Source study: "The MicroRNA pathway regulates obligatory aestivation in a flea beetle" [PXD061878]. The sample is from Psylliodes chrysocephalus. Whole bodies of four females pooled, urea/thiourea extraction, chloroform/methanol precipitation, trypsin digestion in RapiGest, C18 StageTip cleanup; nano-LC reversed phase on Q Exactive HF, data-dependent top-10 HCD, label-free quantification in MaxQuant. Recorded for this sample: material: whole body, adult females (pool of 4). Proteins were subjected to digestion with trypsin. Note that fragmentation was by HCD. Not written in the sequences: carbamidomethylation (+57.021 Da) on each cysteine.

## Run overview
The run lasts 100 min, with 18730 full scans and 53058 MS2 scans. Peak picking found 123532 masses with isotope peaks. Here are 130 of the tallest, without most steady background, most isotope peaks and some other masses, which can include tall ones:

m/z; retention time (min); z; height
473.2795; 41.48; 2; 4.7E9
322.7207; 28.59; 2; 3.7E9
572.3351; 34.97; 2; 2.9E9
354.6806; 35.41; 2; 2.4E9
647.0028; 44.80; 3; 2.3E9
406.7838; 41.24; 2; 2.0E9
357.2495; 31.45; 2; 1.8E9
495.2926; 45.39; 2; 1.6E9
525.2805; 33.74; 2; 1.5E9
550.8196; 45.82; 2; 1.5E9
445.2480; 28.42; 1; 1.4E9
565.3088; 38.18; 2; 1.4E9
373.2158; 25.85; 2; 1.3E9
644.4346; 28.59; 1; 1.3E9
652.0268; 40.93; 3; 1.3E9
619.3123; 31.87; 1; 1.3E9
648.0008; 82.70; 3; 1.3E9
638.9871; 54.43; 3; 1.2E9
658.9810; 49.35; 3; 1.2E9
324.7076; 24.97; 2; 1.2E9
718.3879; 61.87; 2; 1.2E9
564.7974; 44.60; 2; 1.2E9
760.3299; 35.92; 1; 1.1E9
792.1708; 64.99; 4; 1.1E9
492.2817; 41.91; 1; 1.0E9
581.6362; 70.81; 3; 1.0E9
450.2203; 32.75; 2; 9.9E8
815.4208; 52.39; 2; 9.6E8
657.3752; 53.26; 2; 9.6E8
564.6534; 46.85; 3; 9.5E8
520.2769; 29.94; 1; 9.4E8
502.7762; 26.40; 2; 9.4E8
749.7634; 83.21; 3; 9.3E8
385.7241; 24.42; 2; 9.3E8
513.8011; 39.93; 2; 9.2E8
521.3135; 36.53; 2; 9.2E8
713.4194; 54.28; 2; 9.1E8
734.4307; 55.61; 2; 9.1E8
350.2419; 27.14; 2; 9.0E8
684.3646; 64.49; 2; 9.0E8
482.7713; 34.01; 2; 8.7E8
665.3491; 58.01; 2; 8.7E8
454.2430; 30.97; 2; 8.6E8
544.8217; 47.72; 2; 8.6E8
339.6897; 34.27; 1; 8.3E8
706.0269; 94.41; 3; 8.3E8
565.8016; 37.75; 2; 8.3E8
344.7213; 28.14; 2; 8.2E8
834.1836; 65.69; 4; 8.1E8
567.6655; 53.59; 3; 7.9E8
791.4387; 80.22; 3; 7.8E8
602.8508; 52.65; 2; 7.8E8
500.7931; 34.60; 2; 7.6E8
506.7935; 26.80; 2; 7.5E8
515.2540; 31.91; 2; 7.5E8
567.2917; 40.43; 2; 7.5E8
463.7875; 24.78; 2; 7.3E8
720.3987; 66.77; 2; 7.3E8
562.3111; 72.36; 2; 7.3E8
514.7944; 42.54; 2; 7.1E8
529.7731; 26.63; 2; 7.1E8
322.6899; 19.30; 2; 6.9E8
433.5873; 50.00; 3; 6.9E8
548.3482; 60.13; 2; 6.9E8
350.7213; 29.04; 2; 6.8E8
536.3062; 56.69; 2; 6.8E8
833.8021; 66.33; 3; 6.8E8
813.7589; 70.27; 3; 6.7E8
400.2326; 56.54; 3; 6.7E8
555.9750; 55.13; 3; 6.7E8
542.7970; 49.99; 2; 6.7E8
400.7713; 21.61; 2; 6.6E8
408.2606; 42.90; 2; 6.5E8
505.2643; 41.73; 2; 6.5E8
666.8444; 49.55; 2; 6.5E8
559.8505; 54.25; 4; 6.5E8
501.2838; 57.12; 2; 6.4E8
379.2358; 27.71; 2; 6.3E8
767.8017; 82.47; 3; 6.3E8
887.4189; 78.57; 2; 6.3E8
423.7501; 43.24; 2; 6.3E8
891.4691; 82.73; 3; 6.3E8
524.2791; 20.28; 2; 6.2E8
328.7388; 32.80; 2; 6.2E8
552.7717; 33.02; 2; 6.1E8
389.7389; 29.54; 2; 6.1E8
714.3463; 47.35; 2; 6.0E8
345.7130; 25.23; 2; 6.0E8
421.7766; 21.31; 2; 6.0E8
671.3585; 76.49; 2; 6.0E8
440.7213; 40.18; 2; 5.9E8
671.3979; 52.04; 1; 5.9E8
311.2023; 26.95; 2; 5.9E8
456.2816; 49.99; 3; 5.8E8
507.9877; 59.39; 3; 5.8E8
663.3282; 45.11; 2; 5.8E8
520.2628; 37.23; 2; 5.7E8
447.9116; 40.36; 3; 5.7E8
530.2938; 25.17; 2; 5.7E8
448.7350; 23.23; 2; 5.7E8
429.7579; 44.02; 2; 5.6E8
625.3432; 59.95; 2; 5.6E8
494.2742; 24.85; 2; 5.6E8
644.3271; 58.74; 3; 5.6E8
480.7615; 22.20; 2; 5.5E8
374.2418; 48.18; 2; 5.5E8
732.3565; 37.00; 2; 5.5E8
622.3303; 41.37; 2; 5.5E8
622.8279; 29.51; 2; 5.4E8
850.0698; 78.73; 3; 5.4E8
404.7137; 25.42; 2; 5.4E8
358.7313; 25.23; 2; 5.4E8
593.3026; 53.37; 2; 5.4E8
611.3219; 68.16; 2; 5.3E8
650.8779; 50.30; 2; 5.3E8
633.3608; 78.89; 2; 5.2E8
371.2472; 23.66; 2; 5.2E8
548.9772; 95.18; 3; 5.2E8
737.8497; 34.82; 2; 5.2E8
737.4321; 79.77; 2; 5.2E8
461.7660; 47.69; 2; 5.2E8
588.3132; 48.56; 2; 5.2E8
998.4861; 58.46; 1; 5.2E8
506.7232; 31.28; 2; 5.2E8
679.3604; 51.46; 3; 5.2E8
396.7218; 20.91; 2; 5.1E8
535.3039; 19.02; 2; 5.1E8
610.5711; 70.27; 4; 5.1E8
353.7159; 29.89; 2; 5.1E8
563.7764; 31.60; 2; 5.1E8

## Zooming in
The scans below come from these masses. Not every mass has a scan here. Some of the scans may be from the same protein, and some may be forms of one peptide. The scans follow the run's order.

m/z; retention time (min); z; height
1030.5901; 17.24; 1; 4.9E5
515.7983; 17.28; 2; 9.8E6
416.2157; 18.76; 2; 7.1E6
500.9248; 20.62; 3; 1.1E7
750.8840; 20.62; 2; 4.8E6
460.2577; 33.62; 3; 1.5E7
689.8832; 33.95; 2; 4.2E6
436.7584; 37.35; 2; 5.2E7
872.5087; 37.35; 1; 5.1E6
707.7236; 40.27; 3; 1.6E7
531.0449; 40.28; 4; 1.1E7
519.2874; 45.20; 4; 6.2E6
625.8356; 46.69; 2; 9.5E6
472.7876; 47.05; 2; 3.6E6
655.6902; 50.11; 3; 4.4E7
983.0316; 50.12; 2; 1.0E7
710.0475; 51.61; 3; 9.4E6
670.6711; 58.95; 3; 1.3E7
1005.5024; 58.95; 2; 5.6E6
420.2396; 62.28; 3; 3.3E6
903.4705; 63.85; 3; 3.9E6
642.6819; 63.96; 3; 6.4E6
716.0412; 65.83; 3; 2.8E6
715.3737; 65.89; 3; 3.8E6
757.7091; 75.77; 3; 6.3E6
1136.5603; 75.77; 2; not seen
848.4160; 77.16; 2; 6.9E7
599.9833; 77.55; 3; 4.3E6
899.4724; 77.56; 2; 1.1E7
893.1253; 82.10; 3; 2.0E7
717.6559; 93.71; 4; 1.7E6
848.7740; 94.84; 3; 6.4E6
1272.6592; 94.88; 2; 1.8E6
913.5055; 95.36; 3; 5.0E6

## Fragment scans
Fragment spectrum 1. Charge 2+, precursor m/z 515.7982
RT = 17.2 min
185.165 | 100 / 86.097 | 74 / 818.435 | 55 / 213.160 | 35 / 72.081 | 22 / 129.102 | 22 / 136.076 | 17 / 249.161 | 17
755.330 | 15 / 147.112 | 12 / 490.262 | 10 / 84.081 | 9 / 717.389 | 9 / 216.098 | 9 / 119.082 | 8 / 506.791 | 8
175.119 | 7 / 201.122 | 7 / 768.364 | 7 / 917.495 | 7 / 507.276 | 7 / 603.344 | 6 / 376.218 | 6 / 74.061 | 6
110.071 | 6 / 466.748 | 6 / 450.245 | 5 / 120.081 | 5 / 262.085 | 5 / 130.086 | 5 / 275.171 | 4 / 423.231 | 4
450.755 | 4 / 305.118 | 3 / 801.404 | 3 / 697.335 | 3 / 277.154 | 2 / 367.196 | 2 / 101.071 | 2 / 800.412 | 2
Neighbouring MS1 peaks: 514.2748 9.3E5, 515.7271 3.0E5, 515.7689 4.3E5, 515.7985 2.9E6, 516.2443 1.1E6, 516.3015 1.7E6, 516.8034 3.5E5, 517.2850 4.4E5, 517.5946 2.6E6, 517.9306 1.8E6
Interpreted peaks:
a(2)	185.165
immonium L/I	86.097
y(7)	818.435
b(2)	213.160
immonium V	72.081
y(1)-18	129.102
y(1)	147.112
y(4)	490.262
immonium K-17	84.081
y(6)	717.389
int TN	216.098
p-18^2	506.791
int VT	201.122
y(8)	917.495
y(5)	603.344
y(3)	376.218
immonium T	74.061
y(8)-18^2	450.245
y(1)-17	130.086
y(2)	275.171
y(7)-17	801.404
immonium Q	101.071
Plausible peptides:
1) IVTNINTQK [99%]
From: Inter-alpha-trypsin inhibitor heavy chain H4-like (PSYICH_LOCUS14615, A0A9P0D959)

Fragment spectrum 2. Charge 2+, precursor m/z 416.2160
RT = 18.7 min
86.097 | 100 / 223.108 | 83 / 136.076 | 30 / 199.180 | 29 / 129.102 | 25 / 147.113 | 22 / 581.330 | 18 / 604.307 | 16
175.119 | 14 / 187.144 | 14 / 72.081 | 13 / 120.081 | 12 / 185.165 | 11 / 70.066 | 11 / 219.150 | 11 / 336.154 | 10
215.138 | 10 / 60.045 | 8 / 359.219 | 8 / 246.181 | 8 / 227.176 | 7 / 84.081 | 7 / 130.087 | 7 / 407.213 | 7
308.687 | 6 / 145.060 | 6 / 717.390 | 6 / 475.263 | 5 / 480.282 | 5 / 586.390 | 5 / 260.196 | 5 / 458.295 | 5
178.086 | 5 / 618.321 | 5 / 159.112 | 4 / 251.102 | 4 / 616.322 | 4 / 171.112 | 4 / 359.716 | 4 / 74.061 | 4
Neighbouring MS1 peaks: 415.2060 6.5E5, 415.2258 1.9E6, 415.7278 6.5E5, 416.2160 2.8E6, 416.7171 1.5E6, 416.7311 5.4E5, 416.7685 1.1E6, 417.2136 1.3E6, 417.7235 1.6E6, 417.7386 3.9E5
Interpreted peaks:
a(2)	223.108
immonium Y	136.076
y(1)-18	129.102
y(1)	147.113
y(5)	581.330
immonium V	72.081
int YTA	336.154
a(1)	60.045
y(2)	246.181
immonium K-17	84.081
y(1)-17	130.087
p-18^2	407.213
y(4)	480.282
b(2)	251.102
immonium T	74.061
Plausible peptides:
1) SYTAYVK [95%]
From: Inter-alpha-trypsin inhibitor heavy chain H4-like (PSYICH_LOCUS14615, A0A9P0D959)

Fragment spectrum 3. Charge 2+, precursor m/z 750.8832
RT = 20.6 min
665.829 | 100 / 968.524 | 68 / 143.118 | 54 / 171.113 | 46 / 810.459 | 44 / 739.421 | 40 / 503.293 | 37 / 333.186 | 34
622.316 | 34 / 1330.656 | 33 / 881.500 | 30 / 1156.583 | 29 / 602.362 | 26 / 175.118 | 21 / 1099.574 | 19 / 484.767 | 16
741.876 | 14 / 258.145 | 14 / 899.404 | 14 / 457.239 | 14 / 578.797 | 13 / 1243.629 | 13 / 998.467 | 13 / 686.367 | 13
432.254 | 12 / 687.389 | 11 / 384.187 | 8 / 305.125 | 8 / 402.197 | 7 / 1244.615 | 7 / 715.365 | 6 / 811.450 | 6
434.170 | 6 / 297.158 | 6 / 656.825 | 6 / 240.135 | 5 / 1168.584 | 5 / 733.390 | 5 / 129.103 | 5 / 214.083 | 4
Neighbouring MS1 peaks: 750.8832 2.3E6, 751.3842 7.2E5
Interpreted peaks:
y(14)^2	665.829
y(10)	968.524
a(2)	143.118
b(2)	171.113
y(8)	810.459
y(7)	739.421
y(5)	503.293
y(3)	333.186
y(13)^2	622.316
y(14)	1330.656
y(9)	881.500
y(12)	1156.583
y(6)	602.362
y(1)	175.118
y(11)	1099.574
y(10)^2	484.767
p-18^2	741.876
b(3)	258.145
b(10)	899.404
y(12)^2	578.797
y(13)	1243.629
b(11)	998.467
y(4)	432.254
b(5)-18	384.187
b(5)	402.197
y(15)^2	715.365
y(14)-18^2	656.825
b(3)-18	240.135
b(13)	1168.584
Plausible peptides:
1) AVSSGMSAAHVAVSAR [99%]
From: Inter-alpha-trypsin inhibitor heavy chain H4-like (PSYICH_LOCUS14615, A0A9P0D959)

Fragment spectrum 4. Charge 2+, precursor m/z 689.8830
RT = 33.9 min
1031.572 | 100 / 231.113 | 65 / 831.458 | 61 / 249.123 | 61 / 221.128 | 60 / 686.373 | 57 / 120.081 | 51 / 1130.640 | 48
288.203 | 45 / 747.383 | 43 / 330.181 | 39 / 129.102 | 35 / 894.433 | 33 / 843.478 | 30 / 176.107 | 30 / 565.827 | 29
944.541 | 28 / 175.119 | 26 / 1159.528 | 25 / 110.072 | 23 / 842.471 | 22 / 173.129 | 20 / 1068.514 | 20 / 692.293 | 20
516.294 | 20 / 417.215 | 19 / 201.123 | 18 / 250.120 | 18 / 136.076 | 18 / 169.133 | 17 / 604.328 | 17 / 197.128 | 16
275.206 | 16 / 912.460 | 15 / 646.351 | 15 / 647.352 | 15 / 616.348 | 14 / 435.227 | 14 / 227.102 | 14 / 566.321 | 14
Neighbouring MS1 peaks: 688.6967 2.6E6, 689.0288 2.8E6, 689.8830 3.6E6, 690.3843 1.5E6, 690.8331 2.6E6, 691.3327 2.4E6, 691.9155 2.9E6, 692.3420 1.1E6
Interpreted peaks:
y(9)	1031.572
b(2)-18	231.113
y(7)	831.458
b(2)	249.123
a(2)	221.128
immonium F	120.081
y(10)	1130.640
b(3)-18	330.181
y(1)-18	129.102
y(10)^2	565.827
y(8)	944.541
int TV-28	173.129
y(9)^2	516.294
b(4)-18	417.215
int TV	201.123
y(5)	604.328
y(2)	275.206
y(11)^2	616.348
b(4)	435.227
Plausible peptides:
1) FTVSINIEAEKK [99%]
From: Inter-alpha-trypsin inhibitor heavy chain H4-like (PSYICH_LOCUS14615, A0A9P0D959)

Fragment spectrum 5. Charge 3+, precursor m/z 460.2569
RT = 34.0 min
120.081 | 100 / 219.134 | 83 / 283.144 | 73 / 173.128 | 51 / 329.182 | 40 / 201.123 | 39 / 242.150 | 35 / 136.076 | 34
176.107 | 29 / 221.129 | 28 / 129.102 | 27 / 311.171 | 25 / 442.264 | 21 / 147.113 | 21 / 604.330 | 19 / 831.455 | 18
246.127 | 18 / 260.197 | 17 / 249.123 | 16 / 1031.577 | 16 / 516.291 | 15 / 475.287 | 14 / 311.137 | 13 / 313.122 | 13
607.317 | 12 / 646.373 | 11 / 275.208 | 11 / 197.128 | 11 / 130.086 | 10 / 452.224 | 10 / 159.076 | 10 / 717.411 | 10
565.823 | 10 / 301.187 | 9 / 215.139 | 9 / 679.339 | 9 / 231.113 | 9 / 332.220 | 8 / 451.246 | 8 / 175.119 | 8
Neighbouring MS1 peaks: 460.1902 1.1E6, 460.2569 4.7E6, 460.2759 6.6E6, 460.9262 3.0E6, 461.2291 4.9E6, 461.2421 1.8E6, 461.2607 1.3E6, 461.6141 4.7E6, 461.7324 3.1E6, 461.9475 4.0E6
Same neutral mass as scan 4, at another charge and at about the same time. Recurring here: that scan's b(2), y(2), y(5), y(7), y(9), y(9)^2 and y(10)^2.
Interpreted peaks:
immonium F	120.081
int AEK	329.182
a(2)	221.129
y(1)-18	129.102
int AEK-18	311.171
y(1)	147.113
y(5)	604.330
y(7)	831.455
b(2)	249.123
y(9)	1031.577
y(9)^2	516.291
y(4)	475.287
y(2)	275.208
y(1)-17	130.086
y(6)	717.411
y(10)^2	565.823
b(2)-18	231.113
Plausible peptides:
1) FTVSINIEAEKK [99%]
From: Inter-alpha-trypsin inhibitor heavy chain H4-like (PSYICH_LOCUS14615, A0A9P0D959)

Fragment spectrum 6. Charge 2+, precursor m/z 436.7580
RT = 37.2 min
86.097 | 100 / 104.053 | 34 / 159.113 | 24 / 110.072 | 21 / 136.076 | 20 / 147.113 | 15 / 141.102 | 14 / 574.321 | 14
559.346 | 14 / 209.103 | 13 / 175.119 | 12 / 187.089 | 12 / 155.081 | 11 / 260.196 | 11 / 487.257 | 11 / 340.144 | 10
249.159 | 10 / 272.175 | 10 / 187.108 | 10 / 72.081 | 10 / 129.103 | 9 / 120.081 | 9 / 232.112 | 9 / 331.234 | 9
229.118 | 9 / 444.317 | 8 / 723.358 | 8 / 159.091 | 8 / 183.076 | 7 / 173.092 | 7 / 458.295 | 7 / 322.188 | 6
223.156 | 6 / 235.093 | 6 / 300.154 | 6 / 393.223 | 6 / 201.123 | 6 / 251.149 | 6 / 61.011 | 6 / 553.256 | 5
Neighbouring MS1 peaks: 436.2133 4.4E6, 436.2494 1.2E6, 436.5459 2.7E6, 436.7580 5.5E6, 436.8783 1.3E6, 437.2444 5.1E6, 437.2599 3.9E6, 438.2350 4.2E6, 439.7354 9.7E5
Interpreted peaks:
immonium L/I	86.097
y(1)	147.113
y(5)	559.346
y(2)	260.196
y(1)-18	129.103
y(3)	331.234
y(4)	444.317
b(2)-18	183.076
a(2)	173.092
int ALD	300.154
Plausible peptides:
1) EALDLALK [99%]
From: Inter-alpha-trypsin inhibitor heavy chain H4-like (PSYICH_LOCUS14615, A0A9P0D959)

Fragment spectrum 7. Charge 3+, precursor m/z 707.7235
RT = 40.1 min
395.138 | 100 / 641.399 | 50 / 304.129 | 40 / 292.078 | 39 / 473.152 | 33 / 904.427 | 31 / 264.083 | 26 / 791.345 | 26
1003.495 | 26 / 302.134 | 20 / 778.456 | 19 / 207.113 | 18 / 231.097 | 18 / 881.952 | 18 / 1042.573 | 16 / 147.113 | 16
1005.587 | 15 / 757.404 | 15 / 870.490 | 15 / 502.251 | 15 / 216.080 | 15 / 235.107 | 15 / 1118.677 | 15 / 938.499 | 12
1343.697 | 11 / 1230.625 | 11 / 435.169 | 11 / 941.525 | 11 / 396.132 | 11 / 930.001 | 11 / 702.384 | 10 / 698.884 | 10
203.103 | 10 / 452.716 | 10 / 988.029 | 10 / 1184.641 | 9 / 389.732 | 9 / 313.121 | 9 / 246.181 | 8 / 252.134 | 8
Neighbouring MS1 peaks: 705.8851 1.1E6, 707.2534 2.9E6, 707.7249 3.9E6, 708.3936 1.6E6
Interpreted peaks:
y(6)	641.399
b(7)	904.427
b(6)	791.345
b(8)	1003.495
y(7)	778.456
b(15)^2	881.952
y(1)	147.113
y(9)	1005.587
b(8)^2	502.251
y(10)	1118.677
b(16)^2	938.499
b(11)	1343.697
b(10)	1230.625
b(7)^2	452.716
b(17)^2	988.029
y(7)^2	389.732
y(2)	246.181
Plausible peptides:
1) RNNNYELVLNIHPGQIVK [99%]
From: Inter-alpha-trypsin inhibitor heavy chain H4-like (PSYICH_LOCUS14615, A0A9P0D959)

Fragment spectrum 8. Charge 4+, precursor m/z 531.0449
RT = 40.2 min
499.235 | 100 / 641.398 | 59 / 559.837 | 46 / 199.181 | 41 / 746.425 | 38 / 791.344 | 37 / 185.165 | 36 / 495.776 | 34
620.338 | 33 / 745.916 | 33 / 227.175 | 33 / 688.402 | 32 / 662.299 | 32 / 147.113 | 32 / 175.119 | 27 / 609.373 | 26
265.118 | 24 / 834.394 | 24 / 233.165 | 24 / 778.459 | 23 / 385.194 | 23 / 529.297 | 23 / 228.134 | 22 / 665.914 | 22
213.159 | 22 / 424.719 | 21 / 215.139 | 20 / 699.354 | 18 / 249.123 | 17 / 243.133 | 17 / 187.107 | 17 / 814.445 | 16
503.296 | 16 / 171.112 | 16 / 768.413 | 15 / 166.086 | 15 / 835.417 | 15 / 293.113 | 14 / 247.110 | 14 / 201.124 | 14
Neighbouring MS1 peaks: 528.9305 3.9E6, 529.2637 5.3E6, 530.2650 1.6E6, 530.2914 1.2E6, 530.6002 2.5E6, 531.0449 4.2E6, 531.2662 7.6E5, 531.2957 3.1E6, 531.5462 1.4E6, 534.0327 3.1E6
Same neutral mass as scan 7, at another charge and at about the same time. Recurring here: that scan's b(6), y(1), y(6) and y(7).
Interpreted peaks:
b(4)	499.235
y(6)	641.398
y(10)^2	559.837
b(6)	791.344
b(5)	662.299
y(1)	147.113
y(11)^2	609.373
y(7)	778.459
b(3)	385.194
y(12)^2	665.914
y(9)^2	503.296
Plausible peptides:
1) RNNNYELVLNIHPGQIVK [99%]
From: Inter-alpha-trypsin inhibitor heavy chain H4-like (PSYICH_LOCUS14615, A0A9P0D959)

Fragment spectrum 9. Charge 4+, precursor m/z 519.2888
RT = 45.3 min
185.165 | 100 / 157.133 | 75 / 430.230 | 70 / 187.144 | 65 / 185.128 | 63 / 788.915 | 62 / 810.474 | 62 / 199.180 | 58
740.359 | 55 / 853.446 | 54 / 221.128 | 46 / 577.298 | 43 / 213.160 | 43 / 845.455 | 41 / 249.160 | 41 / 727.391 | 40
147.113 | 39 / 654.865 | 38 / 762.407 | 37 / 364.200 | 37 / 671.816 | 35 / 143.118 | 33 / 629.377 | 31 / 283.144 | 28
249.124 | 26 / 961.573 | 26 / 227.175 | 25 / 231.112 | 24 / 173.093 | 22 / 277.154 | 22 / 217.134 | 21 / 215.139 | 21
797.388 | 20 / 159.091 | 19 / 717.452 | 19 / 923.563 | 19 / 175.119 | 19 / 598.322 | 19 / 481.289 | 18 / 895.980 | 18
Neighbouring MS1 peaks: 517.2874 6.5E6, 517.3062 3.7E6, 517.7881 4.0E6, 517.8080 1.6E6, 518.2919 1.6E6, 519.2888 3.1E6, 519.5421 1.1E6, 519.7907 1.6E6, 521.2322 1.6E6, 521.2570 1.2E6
Interpreted peaks:
a(2)	185.165
y(13)^2	788.915
b(2)	213.160
y(14)^2	845.455
y(1)	147.113
y(8)	961.573
y(6)	717.452
y(8)^2	481.289
y(15)^2	895.980
Plausible peptides:
1) VLATIDNEKEPFESLLKK [90%]
From: Inter-alpha-trypsin inhibitor heavy chain H4-like (PSYICH_LOCUS14615, A0A9P0D959)

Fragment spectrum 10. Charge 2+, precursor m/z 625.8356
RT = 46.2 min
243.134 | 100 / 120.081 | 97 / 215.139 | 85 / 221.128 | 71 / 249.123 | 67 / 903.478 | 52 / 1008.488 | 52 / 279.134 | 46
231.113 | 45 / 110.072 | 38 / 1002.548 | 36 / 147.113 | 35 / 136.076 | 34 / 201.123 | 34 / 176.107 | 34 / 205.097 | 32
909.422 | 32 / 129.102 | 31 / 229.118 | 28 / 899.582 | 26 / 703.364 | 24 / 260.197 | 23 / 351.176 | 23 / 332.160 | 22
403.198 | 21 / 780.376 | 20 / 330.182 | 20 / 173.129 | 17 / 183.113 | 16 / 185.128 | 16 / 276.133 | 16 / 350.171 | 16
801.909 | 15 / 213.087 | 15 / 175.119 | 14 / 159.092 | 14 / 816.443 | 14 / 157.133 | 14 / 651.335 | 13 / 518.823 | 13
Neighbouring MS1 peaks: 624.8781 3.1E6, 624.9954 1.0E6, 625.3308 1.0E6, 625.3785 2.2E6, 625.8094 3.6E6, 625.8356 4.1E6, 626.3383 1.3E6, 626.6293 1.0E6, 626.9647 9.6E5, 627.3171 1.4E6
Against scan 5, this peptide measures about 128.09 Da lighter. Recurring here: scan 5's b(2) and y(1). Shifted by that mass: that scan's y(7) to 703.364 (y(6) here), y(9) to 903.478 (y(8) here).
Interpreted peaks:
immonium F	120.081
a(2)	221.128
b(2)	249.123
y(8)	903.478
b(2)-18	231.113
y(9)	1002.548
y(1)	147.113
y(1)-18	129.102
y(6)	703.364
b(3)-18	330.182
y(7)	816.443
Plausible peptides:
1) FTVSINIEAEK [99%]
From: Inter-alpha-trypsin inhibitor heavy chain H4-like (PSYICH_LOCUS14615, A0A9P0D959)
Probably mixed in: LEVEEFEDIK, 2+, precursor 625.81. Ions: b(2) 243.134, y(2) 260.197, y(5) 651.335, y(6) 780.376, y(7) 909.422, y(8) 1008.488

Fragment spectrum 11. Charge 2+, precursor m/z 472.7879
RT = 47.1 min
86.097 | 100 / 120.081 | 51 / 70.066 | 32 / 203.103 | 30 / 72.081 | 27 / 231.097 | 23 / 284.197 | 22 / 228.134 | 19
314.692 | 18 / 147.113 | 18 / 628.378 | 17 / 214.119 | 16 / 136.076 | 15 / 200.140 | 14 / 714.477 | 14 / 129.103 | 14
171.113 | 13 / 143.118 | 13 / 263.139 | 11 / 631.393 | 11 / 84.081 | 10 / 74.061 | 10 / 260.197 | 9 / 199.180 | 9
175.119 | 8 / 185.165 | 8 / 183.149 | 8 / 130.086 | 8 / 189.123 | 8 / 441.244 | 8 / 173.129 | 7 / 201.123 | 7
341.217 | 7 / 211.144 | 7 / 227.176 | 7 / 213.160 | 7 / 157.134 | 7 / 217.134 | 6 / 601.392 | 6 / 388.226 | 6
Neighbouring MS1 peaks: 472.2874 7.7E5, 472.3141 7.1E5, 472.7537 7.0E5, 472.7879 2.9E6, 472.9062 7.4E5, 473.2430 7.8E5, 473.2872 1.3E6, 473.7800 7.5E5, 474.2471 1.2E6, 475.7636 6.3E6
Interpreted peaks:
immonium L/I	86.097
y(1)	147.113
y(1)-18	129.103
immonium K-17	84.081
a(1)	74.061
y(2)	260.197
y(1)-17	130.086
y(5)	601.392
Plausible peptides:
1) TIELDIIK [40%]
2) TEILDIIK [30%]
These differ by one swap of neighbours.
From: Protein phosphatase 1 regulatory subunit 37 (PSYICH_LOCUS4542, A0A9P0G694), if the peptide is right

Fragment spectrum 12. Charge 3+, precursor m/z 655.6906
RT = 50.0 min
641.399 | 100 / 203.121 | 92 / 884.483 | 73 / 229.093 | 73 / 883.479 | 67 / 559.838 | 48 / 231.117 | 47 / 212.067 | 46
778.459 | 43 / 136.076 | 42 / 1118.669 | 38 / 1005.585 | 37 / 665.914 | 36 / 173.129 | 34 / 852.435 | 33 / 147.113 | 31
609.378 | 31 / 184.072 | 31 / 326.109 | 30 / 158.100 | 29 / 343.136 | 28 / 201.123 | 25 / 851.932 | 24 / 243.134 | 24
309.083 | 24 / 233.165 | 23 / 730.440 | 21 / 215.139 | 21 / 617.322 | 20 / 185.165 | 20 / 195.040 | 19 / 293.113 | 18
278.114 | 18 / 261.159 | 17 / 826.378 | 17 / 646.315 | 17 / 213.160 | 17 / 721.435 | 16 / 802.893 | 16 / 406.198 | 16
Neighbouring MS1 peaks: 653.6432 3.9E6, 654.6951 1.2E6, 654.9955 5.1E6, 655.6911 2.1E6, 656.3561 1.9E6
Relative to scan 7, the neutral mass is about 156.10 Da lighter. The peaks in common include that scan's y(1), y(6), y(7), y(9) and y(10).
Interpreted peaks:
y(6)	641.399
b(2)	229.093
y(10)^2	559.838
b(2)-17	212.067
y(7)	778.459
immonium Y	136.076
y(10)	1118.669
y(9)	1005.585
y(12)^2	665.914
b(15)-17^2 13C	852.435
y(1)	147.113
y(11)^2	609.378
b(3)-17	326.109
b(3)	343.136
b(15)-17^2	851.932
int EL	243.134
y(13)^2	730.440
int EL-28	215.139
int LV-28	185.165
int YE	293.113
int NY	278.114
int LV	213.160
y(13)-18^2	721.435
int YEL	406.198
Plausible peptides:
1) NNNYELVLNIHPGQIVK [99%]
From: Inter-alpha-trypsin inhibitor heavy chain H4-like (PSYICH_LOCUS14615, A0A9P0D959)

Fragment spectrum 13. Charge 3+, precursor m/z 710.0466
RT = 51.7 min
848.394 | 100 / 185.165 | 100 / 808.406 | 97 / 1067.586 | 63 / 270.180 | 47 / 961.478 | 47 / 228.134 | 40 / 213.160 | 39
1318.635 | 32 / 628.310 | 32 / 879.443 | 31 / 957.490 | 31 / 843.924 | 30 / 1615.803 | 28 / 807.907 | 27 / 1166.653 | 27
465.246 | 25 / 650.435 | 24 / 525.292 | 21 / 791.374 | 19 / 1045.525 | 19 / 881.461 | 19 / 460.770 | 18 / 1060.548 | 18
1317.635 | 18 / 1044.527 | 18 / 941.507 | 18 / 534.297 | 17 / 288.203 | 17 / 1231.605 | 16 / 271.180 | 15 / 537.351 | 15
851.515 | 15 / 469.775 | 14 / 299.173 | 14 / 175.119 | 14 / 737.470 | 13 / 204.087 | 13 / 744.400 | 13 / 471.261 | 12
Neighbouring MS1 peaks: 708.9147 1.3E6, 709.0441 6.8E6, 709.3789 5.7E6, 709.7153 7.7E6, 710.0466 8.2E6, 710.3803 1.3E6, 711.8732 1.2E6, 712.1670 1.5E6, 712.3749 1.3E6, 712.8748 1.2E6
Interpreted peaks:
y(7)	848.394
int VL-28	185.165
b(10)	1067.586
int VLG	270.180
y(8)	961.478
int VL	213.160
y(5)	628.310
b(11)	1166.653
y(4)	465.246
b(6)	650.435
b(10)-18^2	525.292
y(6)	791.374
b(9)-18^2	460.770
y(9)	1060.548
b(10)^2	534.297
b(5)	537.351
b(8)	851.515
b(9)^2	469.775
b(3)-18^2	175.119
b(7)	737.470
Plausible peptides:
1) LRPVALSNSEVLGYYGNFK selected as M+1 [99%]
From: CRAL-TRIO domain-containing protein (PSYICH_LOCUS8586, A0A9P0D0X1)

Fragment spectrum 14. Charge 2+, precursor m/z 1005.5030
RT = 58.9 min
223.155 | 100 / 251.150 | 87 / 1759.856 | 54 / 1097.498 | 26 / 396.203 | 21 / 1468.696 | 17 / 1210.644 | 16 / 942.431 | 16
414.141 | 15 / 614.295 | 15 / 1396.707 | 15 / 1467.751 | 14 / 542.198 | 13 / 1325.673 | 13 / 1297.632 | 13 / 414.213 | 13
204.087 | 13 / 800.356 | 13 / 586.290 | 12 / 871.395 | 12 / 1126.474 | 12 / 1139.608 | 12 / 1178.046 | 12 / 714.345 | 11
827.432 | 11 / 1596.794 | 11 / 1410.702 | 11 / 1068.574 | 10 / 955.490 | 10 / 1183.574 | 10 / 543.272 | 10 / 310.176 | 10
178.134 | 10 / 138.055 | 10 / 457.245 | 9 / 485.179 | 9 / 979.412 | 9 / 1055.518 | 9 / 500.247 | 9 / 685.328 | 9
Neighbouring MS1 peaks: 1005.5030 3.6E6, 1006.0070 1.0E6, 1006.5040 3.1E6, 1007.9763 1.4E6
Interpreted peaks:
a(2)	223.155
b(2)	251.150
y(15)	1759.856
b(3)-18	396.203
y(10)	1210.644
b(9)	942.431
b(5)	614.295
y(12)	1396.707
y(13)	1467.751
y(11)	1325.673
b(3)	414.213
b(7)	800.356
y(4)	586.290
b(8)	871.395
y(9)	1139.608
y(5)	714.345
y(6)	827.432
y(14)	1596.794
y(8)	1068.574
y(7)	955.490
b(11)	1183.574
y(2)	310.176
y(3)	457.245
b(10)	1055.518
b(6)	685.328
Plausible peptides:
1) HIYEAADAALQLQEFYK [99%]
From: Inter-alpha-trypsin inhibitor heavy chain H4-like (PSYICH_LOCUS14615, A0A9P0D959)

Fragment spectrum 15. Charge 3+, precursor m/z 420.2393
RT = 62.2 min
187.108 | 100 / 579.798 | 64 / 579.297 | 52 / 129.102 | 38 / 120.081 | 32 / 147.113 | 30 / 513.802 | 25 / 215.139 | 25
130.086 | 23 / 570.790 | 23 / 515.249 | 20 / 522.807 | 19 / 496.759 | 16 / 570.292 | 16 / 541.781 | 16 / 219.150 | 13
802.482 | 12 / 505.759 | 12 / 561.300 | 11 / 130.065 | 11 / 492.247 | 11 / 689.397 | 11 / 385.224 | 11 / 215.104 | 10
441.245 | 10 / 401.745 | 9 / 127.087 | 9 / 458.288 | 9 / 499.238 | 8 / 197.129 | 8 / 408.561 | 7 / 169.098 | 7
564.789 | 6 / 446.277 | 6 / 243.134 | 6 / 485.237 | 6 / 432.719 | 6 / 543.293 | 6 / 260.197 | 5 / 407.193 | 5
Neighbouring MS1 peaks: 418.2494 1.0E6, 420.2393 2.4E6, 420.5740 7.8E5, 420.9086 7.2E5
Interpreted peaks:
a(2)	187.108
y(1)-18	129.102
y(1)	147.113
y(8)-18^2	513.802
y(1)-17	130.086
y(8)^2	522.807
y(6)	802.482
y(4)	561.300
y(5)	689.397
b(2)	215.104
y(6)^2	401.745
y(7)^2	458.288
y(3)	446.277
y(4)-18	543.293
y(2)	260.197
Plausible peptides:
1) DVEILKDWLK [99%]
From: CRAL-TRIO domain-containing protein (PSYICH_LOCUS8586, A0A9P0D0X1)

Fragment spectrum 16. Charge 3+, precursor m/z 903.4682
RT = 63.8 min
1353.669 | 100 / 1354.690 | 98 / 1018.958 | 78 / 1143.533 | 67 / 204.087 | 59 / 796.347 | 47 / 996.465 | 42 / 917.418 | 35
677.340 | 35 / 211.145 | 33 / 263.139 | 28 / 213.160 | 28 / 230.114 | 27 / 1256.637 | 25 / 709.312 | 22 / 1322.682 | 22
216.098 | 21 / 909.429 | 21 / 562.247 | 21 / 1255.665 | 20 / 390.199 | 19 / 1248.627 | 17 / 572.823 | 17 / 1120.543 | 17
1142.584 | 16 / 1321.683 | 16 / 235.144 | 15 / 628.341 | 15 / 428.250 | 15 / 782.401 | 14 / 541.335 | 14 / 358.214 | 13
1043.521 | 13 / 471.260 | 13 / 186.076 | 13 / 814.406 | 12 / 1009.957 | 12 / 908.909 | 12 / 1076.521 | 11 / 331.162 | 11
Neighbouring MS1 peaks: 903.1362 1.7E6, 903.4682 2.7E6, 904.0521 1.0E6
Interpreted peaks:
y(13)	1353.669
y(11)	1143.533
y(8)	796.347
y(10)	996.465
y(13)^2	677.340
int PI	211.145
b(2)	213.160
int TQ	230.114
y(7)	709.312
int TN	216.098
y(9)	909.429
y(6)	562.247
b(11)	1255.665
y(4)	390.199
b(11)^2	628.341
b(4)	428.250
b(5)	541.335
int PIF	358.214
int KDQV	471.260
Plausible peptides:
1) IVTNINTQKDQVPIFSLSFGDGADK selected as M+1 [99%]
From: Inter-alpha-trypsin inhibitor heavy chain H4-like (PSYICH_LOCUS14615, A0A9P0D959)

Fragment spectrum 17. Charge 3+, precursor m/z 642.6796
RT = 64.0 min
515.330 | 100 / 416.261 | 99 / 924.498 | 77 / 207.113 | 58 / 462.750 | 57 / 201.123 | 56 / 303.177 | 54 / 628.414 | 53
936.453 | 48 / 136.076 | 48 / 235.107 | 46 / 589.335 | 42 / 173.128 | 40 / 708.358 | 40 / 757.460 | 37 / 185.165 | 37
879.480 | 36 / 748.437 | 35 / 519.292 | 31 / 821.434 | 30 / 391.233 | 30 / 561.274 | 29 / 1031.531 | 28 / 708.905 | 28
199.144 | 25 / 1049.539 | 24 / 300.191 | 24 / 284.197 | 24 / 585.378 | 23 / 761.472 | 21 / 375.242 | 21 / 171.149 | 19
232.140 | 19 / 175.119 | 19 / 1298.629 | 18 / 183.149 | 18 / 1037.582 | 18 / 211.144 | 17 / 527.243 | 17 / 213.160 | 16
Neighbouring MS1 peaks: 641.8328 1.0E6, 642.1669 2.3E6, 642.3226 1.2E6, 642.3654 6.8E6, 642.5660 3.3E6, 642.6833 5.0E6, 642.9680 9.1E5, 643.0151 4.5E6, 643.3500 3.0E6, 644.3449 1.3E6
Interpreted peaks:
y(5)	515.330
y(4)	416.261
y(3)	303.177
y(6)	628.414
immonium Y	136.076
y(7)	757.460
b(6)	748.437
y(10)	1031.531
int VLA	284.197
b(5)	585.378
b(3)	375.242
y(2)	232.140
y(1)	175.119
b(11)	1298.629
b(2)-17	211.144
Plausible peptides:
1) KVFPIYFGGCELVLAGR [99%]
From: Inter-alpha-trypsin inhibitor heavy chain H4-like (PSYICH_LOCUS14615, A0A9P0D959)

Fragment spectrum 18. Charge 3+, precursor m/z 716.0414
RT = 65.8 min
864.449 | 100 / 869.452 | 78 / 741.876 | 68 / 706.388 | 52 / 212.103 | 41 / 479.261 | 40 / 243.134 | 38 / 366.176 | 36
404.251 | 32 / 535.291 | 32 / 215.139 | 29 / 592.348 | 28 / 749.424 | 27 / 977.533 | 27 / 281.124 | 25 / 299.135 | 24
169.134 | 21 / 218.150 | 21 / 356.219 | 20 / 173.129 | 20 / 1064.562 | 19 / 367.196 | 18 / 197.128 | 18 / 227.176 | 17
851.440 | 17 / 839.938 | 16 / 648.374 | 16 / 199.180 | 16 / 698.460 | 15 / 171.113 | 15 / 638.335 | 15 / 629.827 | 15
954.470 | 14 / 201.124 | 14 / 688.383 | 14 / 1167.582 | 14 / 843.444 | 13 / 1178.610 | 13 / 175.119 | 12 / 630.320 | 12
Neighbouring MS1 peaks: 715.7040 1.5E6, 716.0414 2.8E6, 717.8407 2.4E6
Interpreted peaks:
y(8)	864.449
b(7)	869.452
b(6)	706.388
int PN	212.103
b(4)	479.261
b(3)	366.176
y(4)	404.251
y(5)	535.291
int TL	215.139
b(5)	592.348
y(7)	749.424
y(9)	977.533
int PNS-18	281.124
int PNS	299.135
y(2)	218.150
y(10)	1064.562
int TL-18	197.128
int LI	227.176
b(7)-18	851.440
y(6)	648.374
int LI-28	199.180
int VA	171.113
y(12)^2	638.335
y(12)-17^2	629.827
a(2)	201.124
b(6)-18	688.383
b(10)	1167.582
y(11)	1178.610
Plausible peptides:
1) EVHLINYPNSIDTLMSVAK selected as M+2 [99%]
From: CRAL-TRIO domain-containing protein (PSYICH_LOCUS8586, A0A9P0D0X1)

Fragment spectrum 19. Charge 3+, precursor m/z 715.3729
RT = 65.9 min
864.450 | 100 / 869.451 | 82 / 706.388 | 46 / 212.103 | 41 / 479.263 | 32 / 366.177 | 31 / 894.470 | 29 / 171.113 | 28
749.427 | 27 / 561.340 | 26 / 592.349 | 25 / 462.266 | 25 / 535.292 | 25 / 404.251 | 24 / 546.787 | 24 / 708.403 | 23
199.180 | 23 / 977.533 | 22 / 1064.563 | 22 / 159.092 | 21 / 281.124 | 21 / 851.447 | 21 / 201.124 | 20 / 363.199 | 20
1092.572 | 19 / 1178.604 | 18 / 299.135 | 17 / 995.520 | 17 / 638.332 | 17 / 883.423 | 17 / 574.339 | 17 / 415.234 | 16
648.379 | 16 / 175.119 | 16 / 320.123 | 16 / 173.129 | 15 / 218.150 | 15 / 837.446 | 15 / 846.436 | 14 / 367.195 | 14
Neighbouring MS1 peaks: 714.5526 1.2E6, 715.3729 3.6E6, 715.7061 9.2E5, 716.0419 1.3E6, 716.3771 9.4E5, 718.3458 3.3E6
Interpreted peaks:
y(8)	864.450
b(7)	869.451
b(6)	706.388
int PN	212.103
b(4)	479.263
b(3)	366.177
int VA	171.113
y(7)	749.427
b(5)	592.349
y(5)	535.292
y(4)	404.251
y(9)	977.533
y(10)	1064.563
int PNS-18	281.124
b(7)-18	851.447
a(2)	201.124
y(11)	1178.604
int PNS	299.135
y(12)^2	638.332
b(5)-18	574.339
y(6)	648.379
y(2)	218.150
y(8)-18	846.436
Plausible peptides:
1) EVHLINYPNSIDTLMSVAK [99%]
From: CRAL-TRIO domain-containing protein (PSYICH_LOCUS8586, A0A9P0D0X1)

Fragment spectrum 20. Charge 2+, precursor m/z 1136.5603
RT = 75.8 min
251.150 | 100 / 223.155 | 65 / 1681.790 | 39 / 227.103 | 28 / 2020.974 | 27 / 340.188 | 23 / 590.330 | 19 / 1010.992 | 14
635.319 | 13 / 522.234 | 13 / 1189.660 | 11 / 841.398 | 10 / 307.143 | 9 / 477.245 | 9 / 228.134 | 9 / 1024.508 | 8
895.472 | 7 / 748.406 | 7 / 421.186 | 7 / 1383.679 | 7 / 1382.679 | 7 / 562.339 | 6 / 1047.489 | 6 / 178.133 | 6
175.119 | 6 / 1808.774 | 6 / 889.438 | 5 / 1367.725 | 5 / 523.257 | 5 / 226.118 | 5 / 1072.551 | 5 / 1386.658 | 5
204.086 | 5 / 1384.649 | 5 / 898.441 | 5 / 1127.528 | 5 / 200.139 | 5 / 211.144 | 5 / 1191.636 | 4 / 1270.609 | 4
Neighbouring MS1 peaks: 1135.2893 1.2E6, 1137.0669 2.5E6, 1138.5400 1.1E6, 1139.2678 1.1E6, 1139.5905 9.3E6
Interpreted peaks:
b(2)	251.150
a(2)	223.155
y(14)	1681.790
int PE	227.103
y(17)	2020.974
int LPE	340.188
b(5)	590.330
y(17)^2	1010.992
y(5)	635.319
y(4)	522.234
y(14)^2	841.398
y(2)	307.143
b(4)	477.245
y(8)	1024.508
y(7)	895.472
y(6)	748.406
y(3)	421.186
y(11) 13C	1383.679
y(11)	1382.679
b(8)	889.438
int LP	211.144
Plausible peptides:
1) HLPEIPSDNMIEFILTNCK selected as M+1 [99%]
From: CRAL-TRIO domain-containing protein (PSYICH_LOCUS8586, A0A9P0D0X1)

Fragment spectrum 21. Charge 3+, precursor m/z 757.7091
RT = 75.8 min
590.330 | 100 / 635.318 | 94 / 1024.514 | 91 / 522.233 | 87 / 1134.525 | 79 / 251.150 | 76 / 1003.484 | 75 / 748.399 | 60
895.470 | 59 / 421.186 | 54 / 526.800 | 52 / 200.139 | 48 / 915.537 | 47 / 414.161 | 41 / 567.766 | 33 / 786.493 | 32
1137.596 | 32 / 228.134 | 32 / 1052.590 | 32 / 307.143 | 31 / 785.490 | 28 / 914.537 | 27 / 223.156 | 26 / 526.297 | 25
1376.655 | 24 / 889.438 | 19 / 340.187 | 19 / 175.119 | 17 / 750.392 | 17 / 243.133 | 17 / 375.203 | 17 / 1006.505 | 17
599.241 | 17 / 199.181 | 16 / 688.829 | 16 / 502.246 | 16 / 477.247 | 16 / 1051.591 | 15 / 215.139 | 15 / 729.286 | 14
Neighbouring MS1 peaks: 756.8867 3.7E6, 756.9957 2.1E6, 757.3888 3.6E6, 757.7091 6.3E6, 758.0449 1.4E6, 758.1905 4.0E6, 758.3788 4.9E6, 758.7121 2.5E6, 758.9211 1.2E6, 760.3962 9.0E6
Interpreted peaks:
b(5)	590.330
y(5)	635.318
y(8)	1024.514
y(4)	522.233
b(10)	1134.525
b(2)	251.150
b(9)	1003.484
y(6)	748.399
y(7)	895.470
y(3)	421.186
int PSDN	414.161
b(10)^2	567.766
y(9)	1137.596
y(2)	307.143
a(2)	223.156
b(12)	1376.655
b(8)	889.438
int LPE	340.187
int EI	243.133
y(8)-18	1006.505
b(12)^2	688.829
b(9)^2	502.246
b(4)	477.247
int LT	215.139
Plausible peptides:
1) HLPEIPSDNMIEFILTNCK [99%]
From: CRAL-TRIO domain-containing protein (PSYICH_LOCUS8586, A0A9P0D0X1)

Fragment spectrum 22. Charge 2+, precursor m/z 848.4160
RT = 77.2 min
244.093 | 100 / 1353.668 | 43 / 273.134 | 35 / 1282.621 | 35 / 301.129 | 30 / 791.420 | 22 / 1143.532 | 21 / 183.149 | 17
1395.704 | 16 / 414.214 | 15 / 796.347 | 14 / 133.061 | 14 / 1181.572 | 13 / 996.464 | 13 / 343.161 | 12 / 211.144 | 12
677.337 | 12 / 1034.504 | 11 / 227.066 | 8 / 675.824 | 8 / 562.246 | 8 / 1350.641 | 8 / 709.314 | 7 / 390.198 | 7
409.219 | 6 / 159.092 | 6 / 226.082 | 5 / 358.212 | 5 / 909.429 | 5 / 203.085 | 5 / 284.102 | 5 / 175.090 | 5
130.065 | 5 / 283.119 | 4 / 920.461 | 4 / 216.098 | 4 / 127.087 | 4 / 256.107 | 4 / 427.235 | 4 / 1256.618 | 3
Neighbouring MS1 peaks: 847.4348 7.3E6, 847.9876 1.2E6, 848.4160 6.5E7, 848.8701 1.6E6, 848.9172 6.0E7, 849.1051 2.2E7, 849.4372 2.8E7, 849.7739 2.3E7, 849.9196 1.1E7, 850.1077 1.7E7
Interpreted peaks:
b(2)	244.093
y(13)	1353.668
y(11)	1143.532
int PI-28	183.149
y(8)	796.347
y(10)	996.464
b(3)	343.161
int PI	211.144
y(13)^2	677.337
b(2)-17	227.066
y(6)	562.246
y(7)	709.314
y(4)	390.198
b(2)-18	226.082
int PIF	358.212
y(9)	909.429
a(2)	216.098
y(12)	1256.618
Plausible peptides:
1) DQVPIFSLSFGDGADK [99%]
From: Inter-alpha-trypsin inhibitor heavy chain H4-like (PSYICH_LOCUS14615, A0A9P0D959)

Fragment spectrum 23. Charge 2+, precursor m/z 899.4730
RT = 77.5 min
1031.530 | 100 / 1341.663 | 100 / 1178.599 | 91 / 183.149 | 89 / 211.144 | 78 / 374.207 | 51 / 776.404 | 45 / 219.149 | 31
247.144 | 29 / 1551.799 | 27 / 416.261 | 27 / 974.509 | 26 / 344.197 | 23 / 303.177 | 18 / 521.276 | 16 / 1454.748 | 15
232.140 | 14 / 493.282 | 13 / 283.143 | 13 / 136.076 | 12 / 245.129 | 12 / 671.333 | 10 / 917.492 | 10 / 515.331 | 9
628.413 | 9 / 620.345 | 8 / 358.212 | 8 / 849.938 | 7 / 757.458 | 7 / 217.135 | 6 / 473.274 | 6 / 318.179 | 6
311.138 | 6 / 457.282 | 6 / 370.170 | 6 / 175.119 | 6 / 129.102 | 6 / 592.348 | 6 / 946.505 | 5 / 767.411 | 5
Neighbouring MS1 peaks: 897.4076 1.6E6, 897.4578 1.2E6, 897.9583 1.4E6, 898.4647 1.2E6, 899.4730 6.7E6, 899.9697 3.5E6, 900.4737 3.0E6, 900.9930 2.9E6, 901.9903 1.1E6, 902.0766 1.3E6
Compared with scan 17, this peptide measures about 128.09 Da lighter. The peaks in common include scan 17's y(1), y(2), y(3), y(4), y(5), y(6), y(7) and y(10). Shifted by that mass: that scan's b(5) to 457.282 (b(4) here), b(6) to 620.345 (b(5) here).
Interpreted peaks:
y(10)	1031.530
y(12)	1341.663
y(11)	1178.599
int PI-28	183.149
int PI	211.144
int PIY	374.207
y(14)^2	776.404
a(2)	219.149
b(2)	247.144
y(14)	1551.799
y(4)	416.261
y(9)	974.509
b(3)	344.197
y(3)	303.177
int FPIY	521.276
y(13)	1454.748
y(2)	232.140
int YF-28	283.143
immonium Y	136.076
int FP	245.129
y(12)^2	671.333
y(8)	917.492
y(5)	515.331
y(6)	628.413
b(5)	620.345
int FPI	358.212
y(15)^2	849.938
y(7)	757.458
int FP-28	217.135
int YF	311.138
b(4)	457.282
y(1)	175.119
a(5)	592.348
b(6)	767.411
Plausible peptides:
1) VFPIYFGGCELVLAGR [99%]
From: Inter-alpha-trypsin inhibitor heavy chain H4-like (PSYICH_LOCUS14615, A0A9P0D959)

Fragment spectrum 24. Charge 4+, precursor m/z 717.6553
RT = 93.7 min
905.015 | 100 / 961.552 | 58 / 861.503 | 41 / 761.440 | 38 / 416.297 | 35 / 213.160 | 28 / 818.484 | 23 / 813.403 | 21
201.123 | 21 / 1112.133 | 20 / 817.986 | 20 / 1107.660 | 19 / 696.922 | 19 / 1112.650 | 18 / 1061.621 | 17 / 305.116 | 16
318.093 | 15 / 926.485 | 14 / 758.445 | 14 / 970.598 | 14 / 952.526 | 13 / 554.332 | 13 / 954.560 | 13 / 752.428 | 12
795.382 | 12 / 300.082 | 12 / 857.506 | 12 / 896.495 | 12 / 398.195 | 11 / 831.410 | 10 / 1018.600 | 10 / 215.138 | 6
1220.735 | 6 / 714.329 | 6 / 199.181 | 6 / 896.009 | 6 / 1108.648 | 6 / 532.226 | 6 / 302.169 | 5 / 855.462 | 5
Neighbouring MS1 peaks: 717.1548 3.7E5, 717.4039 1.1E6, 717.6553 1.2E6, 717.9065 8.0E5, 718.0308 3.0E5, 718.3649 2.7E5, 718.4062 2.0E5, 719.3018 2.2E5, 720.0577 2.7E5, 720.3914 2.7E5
Interpreted peaks:
y(16)^2	905.015
y(17)^2	961.552
y(15)^2	861.503
y(13)^2	761.440
y(3)	416.297
b(2)	213.160
y(14)^2 13C	818.484
b(8)-18	813.403
int SL	201.123
y(20)^2	1112.133
y(14)^2	817.986
y(9)	1107.660
y(12)^2	696.922
y(19)^2	1061.621
int DDS	318.093
b(9)-18	926.485
y(6)	758.445
y(8)	970.598
y(9)^2	554.332
y(13)-18^2	752.428
int DDS-18	300.082
y(7)	857.506
y(16)-17^2	896.495
b(8)	831.410
int LT	215.138
y(10)	1220.735
y(16)-18^2	896.009
int SLT	302.169
Plausible peptides:
1) LVDDSLTSILSSLETALHLVNLDLRK selected as M+2 [99%]
From: Inter-alpha-trypsin inhibitor heavy chain H4-like (PSYICH_LOCUS14615, A0A9P0D959)

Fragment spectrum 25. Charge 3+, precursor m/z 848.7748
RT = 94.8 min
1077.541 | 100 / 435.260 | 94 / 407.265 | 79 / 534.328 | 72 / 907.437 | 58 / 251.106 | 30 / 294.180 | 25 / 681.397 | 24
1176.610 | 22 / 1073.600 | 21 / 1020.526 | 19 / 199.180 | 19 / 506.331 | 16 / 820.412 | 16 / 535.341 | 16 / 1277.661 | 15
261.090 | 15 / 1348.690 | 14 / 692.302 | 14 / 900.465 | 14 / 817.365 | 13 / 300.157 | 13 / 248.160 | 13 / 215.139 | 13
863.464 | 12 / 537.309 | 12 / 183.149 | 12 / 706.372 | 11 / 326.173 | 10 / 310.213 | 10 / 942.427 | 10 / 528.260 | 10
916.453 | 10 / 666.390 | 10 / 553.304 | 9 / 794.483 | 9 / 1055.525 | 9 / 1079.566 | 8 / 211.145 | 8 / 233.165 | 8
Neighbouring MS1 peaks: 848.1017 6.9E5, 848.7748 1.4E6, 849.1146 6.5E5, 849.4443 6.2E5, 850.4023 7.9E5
Interpreted peaks:
y(10)	1077.541
b(4)	435.260
a(4)	407.265
b(5)	534.328
y(8)	907.437
a(3)	294.180
b(6)	681.397
y(11)	1176.610
y(9)	1020.526
a(5)	506.331
y(7)	820.412
y(12)	1277.661
y(13)	1348.690
y(2)	248.160
int LT	215.139
int PI-28	183.149
b(7)	794.483
y(20)^2	1055.525
int PI	211.145
Plausible peptides:
1) (pyro)-QPIIVFLTDGEATVGISNSEEITK [99%]
From: Inter-alpha-trypsin inhibitor heavy chain H4-like (PSYICH_LOCUS14615, A0A9P0D959)

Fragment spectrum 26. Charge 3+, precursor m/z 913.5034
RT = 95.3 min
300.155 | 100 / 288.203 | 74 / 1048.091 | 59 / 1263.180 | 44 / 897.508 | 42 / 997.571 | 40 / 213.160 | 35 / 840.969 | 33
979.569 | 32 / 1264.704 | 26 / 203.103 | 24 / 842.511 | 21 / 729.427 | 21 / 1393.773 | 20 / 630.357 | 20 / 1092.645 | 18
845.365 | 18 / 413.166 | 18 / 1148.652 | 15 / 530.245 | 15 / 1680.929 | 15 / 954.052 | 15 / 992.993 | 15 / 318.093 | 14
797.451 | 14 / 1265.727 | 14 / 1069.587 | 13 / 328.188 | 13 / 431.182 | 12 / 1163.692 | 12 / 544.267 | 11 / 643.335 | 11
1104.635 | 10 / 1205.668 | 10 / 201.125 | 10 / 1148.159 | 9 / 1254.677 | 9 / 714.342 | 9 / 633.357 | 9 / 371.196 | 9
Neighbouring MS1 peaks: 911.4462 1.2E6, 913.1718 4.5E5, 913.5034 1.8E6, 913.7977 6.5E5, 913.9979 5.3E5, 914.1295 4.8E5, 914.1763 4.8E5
Interpreted peaks:
y(2)	288.203
y(19)^2	1048.091
y(23)^2	1263.180
y(16)^2	897.508
y(18)^2	997.571
b(2)	213.160
y(15)^2	840.969
y(8)	979.569
y(7)	842.511
y(6)	729.427
y(12)	1393.773
y(5)	630.357
y(9)	1092.645
y(21)^2 13C	1148.652
b(5)	530.245
y(15)	1680.929
y(17)^2	954.052
int DDS	318.093
y(14)^2	797.451
b(3)	328.188
y(10)	1163.692
b(6)	643.335
y(20)^2	1104.635
y(22)^2	1205.668
int SL	201.125
y(21)^2	1148.159
Plausible peptides:
1) LVDDSLTSILSSLETALHLVNLDLR selected as M+1 [99%]
From: Inter-alpha-trypsin inhibitor heavy chain H4-like (PSYICH_LOCUS14615, A0A9P0D959)

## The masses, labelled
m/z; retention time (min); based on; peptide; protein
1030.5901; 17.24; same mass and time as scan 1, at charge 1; IVTNINTQK; Inter-alpha-trypsin inhibitor heavy chain H4-like (A0A9P0D959)
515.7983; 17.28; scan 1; IVTNINTQK; Inter-alpha-trypsin inhibitor heavy chain H4-like (A0A9P0D959)
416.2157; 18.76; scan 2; SYTAYVK; Inter-alpha-trypsin inhibitor heavy chain H4-like (A0A9P0D959)
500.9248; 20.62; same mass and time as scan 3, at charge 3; AVSSGMSAAHVAVSAR; Inter-alpha-trypsin inhibitor heavy chain H4-like (A0A9P0D959)
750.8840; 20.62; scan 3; AVSSGMSAAHVAVSAR; Inter-alpha-trypsin inhibitor heavy chain H4-like (A0A9P0D959)
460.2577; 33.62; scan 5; FTVSINIEAEKK; Inter-alpha-trypsin inhibitor heavy chain H4-like (A0A9P0D959)
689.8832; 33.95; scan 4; FTVSINIEAEKK; Inter-alpha-trypsin inhibitor heavy chain H4-like (A0A9P0D959)
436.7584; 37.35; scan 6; EALDLALK; Inter-alpha-trypsin inhibitor heavy chain H4-like (A0A9P0D959)
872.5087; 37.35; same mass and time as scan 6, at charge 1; EALDLALK; Inter-alpha-trypsin inhibitor heavy chain H4-like (A0A9P0D959)
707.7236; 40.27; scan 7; RNNNYELVLNIHPGQIVK; Inter-alpha-trypsin inhibitor heavy chain H4-like (A0A9P0D959)
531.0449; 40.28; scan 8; RNNNYELVLNIHPGQIVK; Inter-alpha-trypsin inhibitor heavy chain H4-like (A0A9P0D959)
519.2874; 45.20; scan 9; VLATIDNEKEPFESLLKK; Inter-alpha-trypsin inhibitor heavy chain H4-like (A0A9P0D959)
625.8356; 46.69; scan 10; FTVSINIEAEK; Inter-alpha-trypsin inhibitor heavy chain H4-like (A0A9P0D959)
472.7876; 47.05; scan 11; TIELDIIK (only a guess); Protein phosphatase 1 regulatory subunit 37 (A0A9P0G694), if the peptide is right
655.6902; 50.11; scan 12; NNNYELVLNIHPGQIVK; Inter-alpha-trypsin inhibitor heavy chain H4-like (A0A9P0D959)
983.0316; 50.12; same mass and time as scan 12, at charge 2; NNNYELVLNIHPGQIVK; Inter-alpha-trypsin inhibitor heavy chain H4-like (A0A9P0D959)
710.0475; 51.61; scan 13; LRPVALSNSEVLGYYGNFK selected as M+1; CRAL-TRIO domain-containing protein (A0A9P0D0X1)
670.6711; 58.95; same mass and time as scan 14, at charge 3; HIYEAADAALQLQEFYK; Inter-alpha-trypsin inhibitor heavy chain H4-like (A0A9P0D959)
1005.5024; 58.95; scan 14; HIYEAADAALQLQEFYK; Inter-alpha-trypsin inhibitor heavy chain H4-like (A0A9P0D959)
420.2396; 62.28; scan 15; DVEILKDWLK; CRAL-TRIO domain-containing protein (A0A9P0D0X1)
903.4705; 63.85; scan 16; IVTNINTQKDQVPIFSLSFGDGADK selected as M+1; Inter-alpha-trypsin inhibitor heavy chain H4-like (A0A9P0D959)
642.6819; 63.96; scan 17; KVFPIYFGGCELVLAGR; Inter-alpha-trypsin inhibitor heavy chain H4-like (A0A9P0D959)
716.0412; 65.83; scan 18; EVHLINYPNSIDTLMSVAK selected as M+2; CRAL-TRIO domain-containing protein (A0A9P0D0X1)
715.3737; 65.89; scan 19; EVHLINYPNSIDTLMSVAK; CRAL-TRIO domain-containing protein (A0A9P0D0X1)
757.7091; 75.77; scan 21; HLPEIPSDNMIEFILTNCK; CRAL-TRIO domain-containing protein (A0A9P0D0X1)
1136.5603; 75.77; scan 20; HLPEIPSDNMIEFILTNCK selected as M+1; CRAL-TRIO domain-containing protein (A0A9P0D0X1)
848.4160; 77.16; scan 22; DQVPIFSLSFGDGADK; Inter-alpha-trypsin inhibitor heavy chain H4-like (A0A9P0D959)
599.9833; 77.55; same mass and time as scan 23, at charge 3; VFPIYFGGCELVLAGR; Inter-alpha-trypsin inhibitor heavy chain H4-like (A0A9P0D959)
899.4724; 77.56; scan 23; VFPIYFGGCELVLAGR; Inter-alpha-trypsin inhibitor heavy chain H4-like (A0A9P0D959)
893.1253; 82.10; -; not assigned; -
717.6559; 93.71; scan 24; LVDDSLTSILSSLETALHLVNLDLRK selected as M+2; Inter-alpha-trypsin inhibitor heavy chain H4-like (A0A9P0D959)
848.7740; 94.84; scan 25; (pyro)-QPIIVFLTDGEATVGISNSEEITK; Inter-alpha-trypsin inhibitor heavy chain H4-like (A0A9P0D959)
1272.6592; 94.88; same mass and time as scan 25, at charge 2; (pyro)-QPIIVFLTDGEATVGISNSEEITK; Inter-alpha-trypsin inhibitor heavy chain H4-like (A0A9P0D959)
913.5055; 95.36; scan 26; LVDDSLTSILSSLETALHLVNLDLR selected as M+1; Inter-alpha-trypsin inhibitor heavy chain H4-like (A0A9P0D959)

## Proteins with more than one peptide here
- Scans 1, 2, 3, 4, 5, 6, 7, 8, 9, 10, 12, 14, 16, 17, 22, 23, 24, 25 and 26: 17 peptides of Inter-alpha-trypsin inhibitor heavy chain H4-like (PSYICH_LOCUS14615, A0A9P0D959). These scans cover residues 133-139, 151-166, 171-182, 196-213, 384-401, 424-449, 458-506, 522-538, 562-578 and 638-645 of its 881 residues.
- Scans 13, 15, 18, 19, 20 and 21: 4 peptides of CRAL-TRIO domain-containing protein (PSYICH_LOCUS8586, A0A9P0D0X1). These scans cover residues 28-37, 41-59, 192-210 and 280-298 of its 303 residues.